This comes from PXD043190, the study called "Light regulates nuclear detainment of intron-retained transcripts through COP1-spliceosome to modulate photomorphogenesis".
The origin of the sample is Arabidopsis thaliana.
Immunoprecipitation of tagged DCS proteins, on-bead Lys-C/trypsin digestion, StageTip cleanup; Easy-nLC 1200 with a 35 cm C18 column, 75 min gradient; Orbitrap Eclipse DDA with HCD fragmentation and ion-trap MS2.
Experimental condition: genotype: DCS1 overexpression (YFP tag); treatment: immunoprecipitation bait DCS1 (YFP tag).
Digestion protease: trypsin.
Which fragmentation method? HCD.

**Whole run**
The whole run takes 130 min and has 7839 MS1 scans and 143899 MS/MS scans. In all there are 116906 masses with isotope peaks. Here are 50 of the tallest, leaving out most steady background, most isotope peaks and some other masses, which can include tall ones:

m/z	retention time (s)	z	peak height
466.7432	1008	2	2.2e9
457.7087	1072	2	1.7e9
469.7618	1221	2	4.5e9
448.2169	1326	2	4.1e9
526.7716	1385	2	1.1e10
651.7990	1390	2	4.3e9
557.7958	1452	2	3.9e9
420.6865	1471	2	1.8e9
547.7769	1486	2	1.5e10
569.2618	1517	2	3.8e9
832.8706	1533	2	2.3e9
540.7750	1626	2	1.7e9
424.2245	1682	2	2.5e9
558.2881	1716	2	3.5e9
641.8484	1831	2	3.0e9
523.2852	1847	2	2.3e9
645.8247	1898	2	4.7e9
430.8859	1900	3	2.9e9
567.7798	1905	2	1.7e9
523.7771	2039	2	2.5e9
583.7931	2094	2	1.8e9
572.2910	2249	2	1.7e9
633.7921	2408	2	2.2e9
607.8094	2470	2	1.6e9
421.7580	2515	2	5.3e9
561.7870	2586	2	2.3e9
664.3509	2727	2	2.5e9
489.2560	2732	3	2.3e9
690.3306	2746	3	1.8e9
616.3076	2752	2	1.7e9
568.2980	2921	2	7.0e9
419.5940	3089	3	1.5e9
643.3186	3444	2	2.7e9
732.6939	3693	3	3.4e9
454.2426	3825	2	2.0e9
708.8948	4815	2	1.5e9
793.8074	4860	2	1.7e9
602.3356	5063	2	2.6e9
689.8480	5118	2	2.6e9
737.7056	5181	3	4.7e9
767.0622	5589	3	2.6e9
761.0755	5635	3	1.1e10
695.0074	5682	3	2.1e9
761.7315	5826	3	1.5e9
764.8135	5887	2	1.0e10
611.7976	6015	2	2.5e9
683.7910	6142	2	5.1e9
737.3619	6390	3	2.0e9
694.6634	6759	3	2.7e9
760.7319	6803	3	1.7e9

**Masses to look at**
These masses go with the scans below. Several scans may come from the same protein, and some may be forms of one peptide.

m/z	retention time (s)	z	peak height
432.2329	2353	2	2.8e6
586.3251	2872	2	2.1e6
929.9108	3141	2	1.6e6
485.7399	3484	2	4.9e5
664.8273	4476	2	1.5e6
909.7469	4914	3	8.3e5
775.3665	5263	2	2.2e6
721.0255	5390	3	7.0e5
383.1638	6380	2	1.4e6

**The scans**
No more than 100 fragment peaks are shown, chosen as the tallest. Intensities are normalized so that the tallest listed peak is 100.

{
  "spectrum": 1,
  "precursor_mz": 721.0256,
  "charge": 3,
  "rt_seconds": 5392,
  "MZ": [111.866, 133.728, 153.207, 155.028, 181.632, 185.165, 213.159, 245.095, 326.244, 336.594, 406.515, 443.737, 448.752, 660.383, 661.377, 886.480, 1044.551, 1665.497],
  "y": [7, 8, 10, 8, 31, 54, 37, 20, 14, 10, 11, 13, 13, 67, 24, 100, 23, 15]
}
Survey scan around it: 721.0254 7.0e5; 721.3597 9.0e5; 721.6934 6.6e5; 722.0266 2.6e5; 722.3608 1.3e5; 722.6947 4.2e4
ID: IVLESPM(+15.99)PSM(+15.99)GTPEPLFQR (confidence 0.90)
From: Golgin candidate 6 (GC6, B0F9L4)
Identified fragments: 660.383 is y_5, 886.480 is y_7, 443.737 is y_7++, 1044.551 is y_9, 213.159 is b_2, 326.244 is b_3, 185.165 is a_2, 245.095 is int PM(+15.99)

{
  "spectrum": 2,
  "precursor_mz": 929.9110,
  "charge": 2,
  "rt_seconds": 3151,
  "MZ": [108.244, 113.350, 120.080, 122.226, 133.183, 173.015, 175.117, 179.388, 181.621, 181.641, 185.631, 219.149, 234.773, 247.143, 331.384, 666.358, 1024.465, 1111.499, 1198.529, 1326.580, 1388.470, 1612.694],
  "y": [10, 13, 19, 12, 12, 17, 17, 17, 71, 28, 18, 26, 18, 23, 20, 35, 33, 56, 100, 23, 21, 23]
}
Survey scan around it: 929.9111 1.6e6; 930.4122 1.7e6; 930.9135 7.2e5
ID: VFGDNQSSNEDSYIQR (confidence 0.90)
From: Golgin candidate 6 (GC6, B0F9L4)
Identified fragments: 175.117 is y_1, 666.358 is y_5, 1024.465 is y_8, 1111.499 is y_9, 1198.529 is y_10, 1326.580 is y_11, 1612.694 is y_14, 247.143 is b_2, 219.149 is a_2, 120.080 is immonium F

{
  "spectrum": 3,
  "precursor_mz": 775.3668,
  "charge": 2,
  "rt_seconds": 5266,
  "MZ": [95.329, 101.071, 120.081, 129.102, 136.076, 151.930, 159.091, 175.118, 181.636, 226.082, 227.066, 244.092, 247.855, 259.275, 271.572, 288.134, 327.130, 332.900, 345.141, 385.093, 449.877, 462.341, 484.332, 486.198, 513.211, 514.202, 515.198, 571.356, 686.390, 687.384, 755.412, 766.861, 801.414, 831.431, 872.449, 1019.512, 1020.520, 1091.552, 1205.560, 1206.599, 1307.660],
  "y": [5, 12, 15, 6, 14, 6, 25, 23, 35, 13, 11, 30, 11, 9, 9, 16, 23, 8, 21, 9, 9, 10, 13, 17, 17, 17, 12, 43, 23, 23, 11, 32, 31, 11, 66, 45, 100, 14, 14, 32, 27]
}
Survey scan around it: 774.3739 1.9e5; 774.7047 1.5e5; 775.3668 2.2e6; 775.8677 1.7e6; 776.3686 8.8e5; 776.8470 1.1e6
ID: QDTWFADDSPVIR (confidence 0.99)
From: Pectin acetylesterase 12 (PAE12, Q9SFF6)
Identified fragments: 175.118 is y_1, 484.332 is y_4, 571.356 is y_5, 686.390 is y_6, 801.414 is y_7, 872.449 is y_8, 1019.512 is y_9, 244.092 is b_2, 345.141 is b_3, 226.082 is b_2-H2O, 227.066 is b_2-NH3, 327.130 is b_3-H2O, 513.211 is b_4-H2O, 514.202 is b_4-NH3, 101.071 is a_1, 766.861 is parent-NH3++, 288.134 is int TW, 120.081 is immonium F, 159.091 is immonium W

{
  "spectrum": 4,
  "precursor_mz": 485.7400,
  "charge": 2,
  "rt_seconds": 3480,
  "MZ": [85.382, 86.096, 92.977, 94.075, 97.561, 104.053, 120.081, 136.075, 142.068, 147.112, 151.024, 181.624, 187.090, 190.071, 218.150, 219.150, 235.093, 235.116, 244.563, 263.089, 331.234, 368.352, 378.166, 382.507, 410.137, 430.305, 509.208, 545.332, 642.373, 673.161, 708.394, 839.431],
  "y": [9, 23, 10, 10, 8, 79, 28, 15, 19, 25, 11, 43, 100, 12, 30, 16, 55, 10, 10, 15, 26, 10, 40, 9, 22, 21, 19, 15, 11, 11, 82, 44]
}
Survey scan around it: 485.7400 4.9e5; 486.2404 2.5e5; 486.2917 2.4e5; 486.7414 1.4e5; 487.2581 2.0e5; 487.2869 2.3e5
ID: MMYDVIAK (confidence 0.99)
From: Phospholipase D delta (PLDDELTA, Q9C5Y0)
Identified fragments: 147.112 is y_1, 218.150 is y_2, 331.234 is y_3, 430.305 is y_4, 545.332 is y_5, 708.394 is y_6, 839.431 is y_7, 263.089 is b_2, 235.093 is a_2, 378.166 is int YDV, 410.137 is int MYD, 509.208 is int MYDV, 86.096 is immonium L/I, 104.053 is immonium M, 136.075 is immonium Y

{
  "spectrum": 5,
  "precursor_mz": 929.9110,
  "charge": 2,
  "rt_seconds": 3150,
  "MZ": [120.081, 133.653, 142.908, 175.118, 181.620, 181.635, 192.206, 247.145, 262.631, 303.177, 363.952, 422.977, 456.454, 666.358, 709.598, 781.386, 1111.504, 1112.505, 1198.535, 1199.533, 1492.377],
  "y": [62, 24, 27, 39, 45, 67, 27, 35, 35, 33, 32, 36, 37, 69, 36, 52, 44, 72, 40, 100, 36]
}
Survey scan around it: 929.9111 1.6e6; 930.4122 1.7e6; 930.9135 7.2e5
The same precursor as scan 2 and at about the same time. Shared peaks include scan 2's b_2, y_1, y_5, y_9 and y_10.
ID: VFGDNQSSNEDSYIQR (confidence 0.90)
From: Golgin candidate 6 (GC6, B0F9L4)
Identified fragments: 175.118 is y_1, 303.177 is y_2, 666.358 is y_5, 781.386 is y_6, 1111.504 is y_9, 1198.535 is y_10, 247.145 is b_2, 120.081 is immonium F

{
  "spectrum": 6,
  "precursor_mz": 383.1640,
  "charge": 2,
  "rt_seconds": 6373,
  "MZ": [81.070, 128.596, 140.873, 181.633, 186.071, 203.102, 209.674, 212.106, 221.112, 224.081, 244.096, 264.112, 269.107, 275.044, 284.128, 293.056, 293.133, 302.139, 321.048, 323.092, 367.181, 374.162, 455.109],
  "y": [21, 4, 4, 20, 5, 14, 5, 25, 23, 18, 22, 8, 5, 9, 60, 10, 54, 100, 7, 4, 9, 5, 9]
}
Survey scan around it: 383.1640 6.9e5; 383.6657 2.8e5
ID: no peptide assigned

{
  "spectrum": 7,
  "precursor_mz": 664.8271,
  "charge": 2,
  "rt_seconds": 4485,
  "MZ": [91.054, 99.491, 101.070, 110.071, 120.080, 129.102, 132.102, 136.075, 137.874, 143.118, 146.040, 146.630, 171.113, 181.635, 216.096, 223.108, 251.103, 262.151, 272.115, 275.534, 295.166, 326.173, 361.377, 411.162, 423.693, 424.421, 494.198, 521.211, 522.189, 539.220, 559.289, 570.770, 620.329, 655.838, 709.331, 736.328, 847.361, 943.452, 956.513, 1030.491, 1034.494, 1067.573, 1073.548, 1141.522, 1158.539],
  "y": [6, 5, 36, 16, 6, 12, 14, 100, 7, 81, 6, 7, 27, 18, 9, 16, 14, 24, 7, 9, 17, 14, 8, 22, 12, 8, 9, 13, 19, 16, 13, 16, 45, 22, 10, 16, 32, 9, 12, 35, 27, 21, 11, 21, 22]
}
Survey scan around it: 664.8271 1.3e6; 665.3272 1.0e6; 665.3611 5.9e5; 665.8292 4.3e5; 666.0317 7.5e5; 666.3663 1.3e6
ID: AVQSDAHPLDYL (confidence 0.99)
From: Phospholipase D delta (PLDDELTA, Q9C5Y0)
Identified fragments: 132.102 is y_1, 295.166 is y_2, 620.329 is y_5, 943.452 is y_8, 1030.491 is y_9, 1158.539 is y_10, 171.113 is b_2, 709.331 is b_7, 1034.494 is b_10, 1141.522 is y_10-NH3, 570.770 is y_10-H2O++, 143.118 is a_2, 216.096 is int QS, 326.173 is int PLD, 411.162 is int SDAH, 101.070 is immonium Q, 110.071 is immonium H, 136.075 is immonium Y

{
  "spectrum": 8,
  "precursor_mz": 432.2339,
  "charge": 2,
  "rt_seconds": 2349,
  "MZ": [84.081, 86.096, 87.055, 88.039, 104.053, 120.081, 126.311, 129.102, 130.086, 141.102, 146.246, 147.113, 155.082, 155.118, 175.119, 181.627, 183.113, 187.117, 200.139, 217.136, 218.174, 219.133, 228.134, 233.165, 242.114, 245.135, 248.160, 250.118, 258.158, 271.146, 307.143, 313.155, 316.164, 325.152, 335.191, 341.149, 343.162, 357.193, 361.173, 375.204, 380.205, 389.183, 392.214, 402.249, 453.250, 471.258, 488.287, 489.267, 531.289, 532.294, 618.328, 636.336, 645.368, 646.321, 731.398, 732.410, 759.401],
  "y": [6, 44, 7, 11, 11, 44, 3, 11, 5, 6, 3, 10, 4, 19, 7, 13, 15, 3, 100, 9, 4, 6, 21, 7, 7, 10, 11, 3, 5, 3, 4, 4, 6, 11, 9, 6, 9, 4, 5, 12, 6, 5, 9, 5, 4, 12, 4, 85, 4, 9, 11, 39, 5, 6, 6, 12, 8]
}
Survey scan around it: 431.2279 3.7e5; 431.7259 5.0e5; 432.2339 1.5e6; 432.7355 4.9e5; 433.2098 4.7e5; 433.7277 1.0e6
ID: NLFPGSTK (confidence 0.99)
From: Pectin acetylesterase 12 (PAE12, Q9SFF6)
Identified fragments: 147.113 is y_1, 248.160 is y_2, 335.191 is y_3, 392.214 is y_4, 489.267 is y_5, 245.135 is y_5++, 636.336 is y_6, 228.134 is b_2, 375.204 is b_3, 129.102 is y_1-H2O, 130.086 is y_1-NH3, 471.258 is y_5-H2O, 618.328 is y_6-H2O, 357.193 is b_3-H2O, 87.055 is a_1, 200.139 is a_2, 155.082 is int PG, 242.114 is int PGS, 343.162 is int PGST, 389.183 is int FPGS, 84.081 is immonium K-NH3, 86.096 is immonium L/I, 120.081 is immonium F

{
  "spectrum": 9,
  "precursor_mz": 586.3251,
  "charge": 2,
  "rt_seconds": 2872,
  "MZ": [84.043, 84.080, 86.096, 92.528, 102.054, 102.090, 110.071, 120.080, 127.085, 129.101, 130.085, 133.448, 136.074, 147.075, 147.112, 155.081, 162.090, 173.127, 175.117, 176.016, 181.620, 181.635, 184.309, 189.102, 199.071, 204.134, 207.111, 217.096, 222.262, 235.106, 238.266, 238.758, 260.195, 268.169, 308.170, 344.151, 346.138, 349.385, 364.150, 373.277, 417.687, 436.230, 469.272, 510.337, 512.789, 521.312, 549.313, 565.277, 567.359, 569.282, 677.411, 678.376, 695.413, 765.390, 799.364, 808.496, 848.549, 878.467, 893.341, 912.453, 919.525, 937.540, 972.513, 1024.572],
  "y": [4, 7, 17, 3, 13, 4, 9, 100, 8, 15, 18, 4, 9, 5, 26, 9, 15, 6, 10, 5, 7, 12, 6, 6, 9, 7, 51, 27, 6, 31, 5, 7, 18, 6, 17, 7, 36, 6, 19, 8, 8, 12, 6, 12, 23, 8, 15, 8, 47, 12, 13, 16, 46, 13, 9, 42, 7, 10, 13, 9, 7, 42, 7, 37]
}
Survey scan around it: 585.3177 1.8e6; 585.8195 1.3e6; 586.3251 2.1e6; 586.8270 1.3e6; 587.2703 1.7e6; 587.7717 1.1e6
ID: FSELQGHLIK (confidence 0.99)
From: Phospholipase D delta (PLDDELTA, Q9C5Y0)
Identified fragments: 147.112 is y_1, 260.195 is y_2, 373.277 is y_3, 510.337 is y_4, 567.359 is y_5, 695.413 is y_6, 808.496 is y_7, 937.540 is y_8, 469.272 is y_8++, 1024.572 is y_9, 512.789 is y_9++, 235.106 is b_2, 364.150 is b_3, 799.364 is b_7, 912.453 is b_8, 129.101 is y_1-H2O, 130.085 is y_1-NH3, 919.525 is y_8-H2O, 217.096 is b_2-H2O, 346.138 is b_3-H2O, 207.111 is a_2, 308.170 is int GHL, 436.230 is int LQGH, 84.043 is immonium E-H2O, 84.080 is immonium K-NH3, 86.096 is immonium L/I, 102.054 is immonium E, 110.071 is immonium H, 120.080 is immonium F

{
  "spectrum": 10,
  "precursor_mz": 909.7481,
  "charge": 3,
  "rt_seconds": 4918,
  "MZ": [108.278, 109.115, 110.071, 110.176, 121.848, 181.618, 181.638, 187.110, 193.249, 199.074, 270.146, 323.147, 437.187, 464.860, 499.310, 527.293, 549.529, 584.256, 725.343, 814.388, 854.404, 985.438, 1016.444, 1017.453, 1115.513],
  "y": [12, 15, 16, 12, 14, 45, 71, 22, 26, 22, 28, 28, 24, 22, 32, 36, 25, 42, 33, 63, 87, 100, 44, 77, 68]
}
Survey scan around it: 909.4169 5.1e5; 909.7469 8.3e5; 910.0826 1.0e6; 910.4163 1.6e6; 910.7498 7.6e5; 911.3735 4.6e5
ID: REQLPDDMPATN(+0.98)GSVVSDSYNFQR (confidence 0.90)
From: Phospholipase D delta (PLDDELTA, Q9C5Y0)
Identified fragments: 814.388 is y_6, 1016.444 is y_8, 1115.513 is y_9, 527.293 is b_4, 854.404 is b_7, 985.438 is b_8, 270.146 is int PAT

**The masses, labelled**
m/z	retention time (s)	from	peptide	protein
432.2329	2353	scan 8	NLFPGSTK	PAE12
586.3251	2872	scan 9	FSELQGHLIK	PLDDELTA
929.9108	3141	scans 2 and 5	VFGDNQSSNEDSYIQR	GC6
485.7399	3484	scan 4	MMYDVIAK	PLDDELTA
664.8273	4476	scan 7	AVQSDAHPLDYL	PLDDELTA
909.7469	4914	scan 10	REQLPDDMPATN(+0.98)GSVVSDSYNFQR	PLDDELTA
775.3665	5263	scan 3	QDTWFADDSPVIR	PAE12
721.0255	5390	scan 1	IVLESPM(+15.99)PSM(+15.99)GTPEPLFQR	GC6
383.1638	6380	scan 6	not assigned	-

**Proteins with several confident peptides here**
- Scans 1, 2 and 5: 2 peptides of Golgin candidate 6 (GC6, B0F9L4). These scans cover residues 14-29 and 479-497 of its 914 residues.
- Scans 3 and 8: 2 peptides of Pectin acetylesterase 12 (PAE12, Q9SFF6). These scans cover residues 212-219 and 366-378 of its 415 residues.
- Scans 4, 7, 9 and 10: 4 peptides of Phospholipase D delta (PLDDELTA, Q9C5Y0). These scans cover residues 659-666, 670-681, 689-712 and 818-827 of its 868 residues.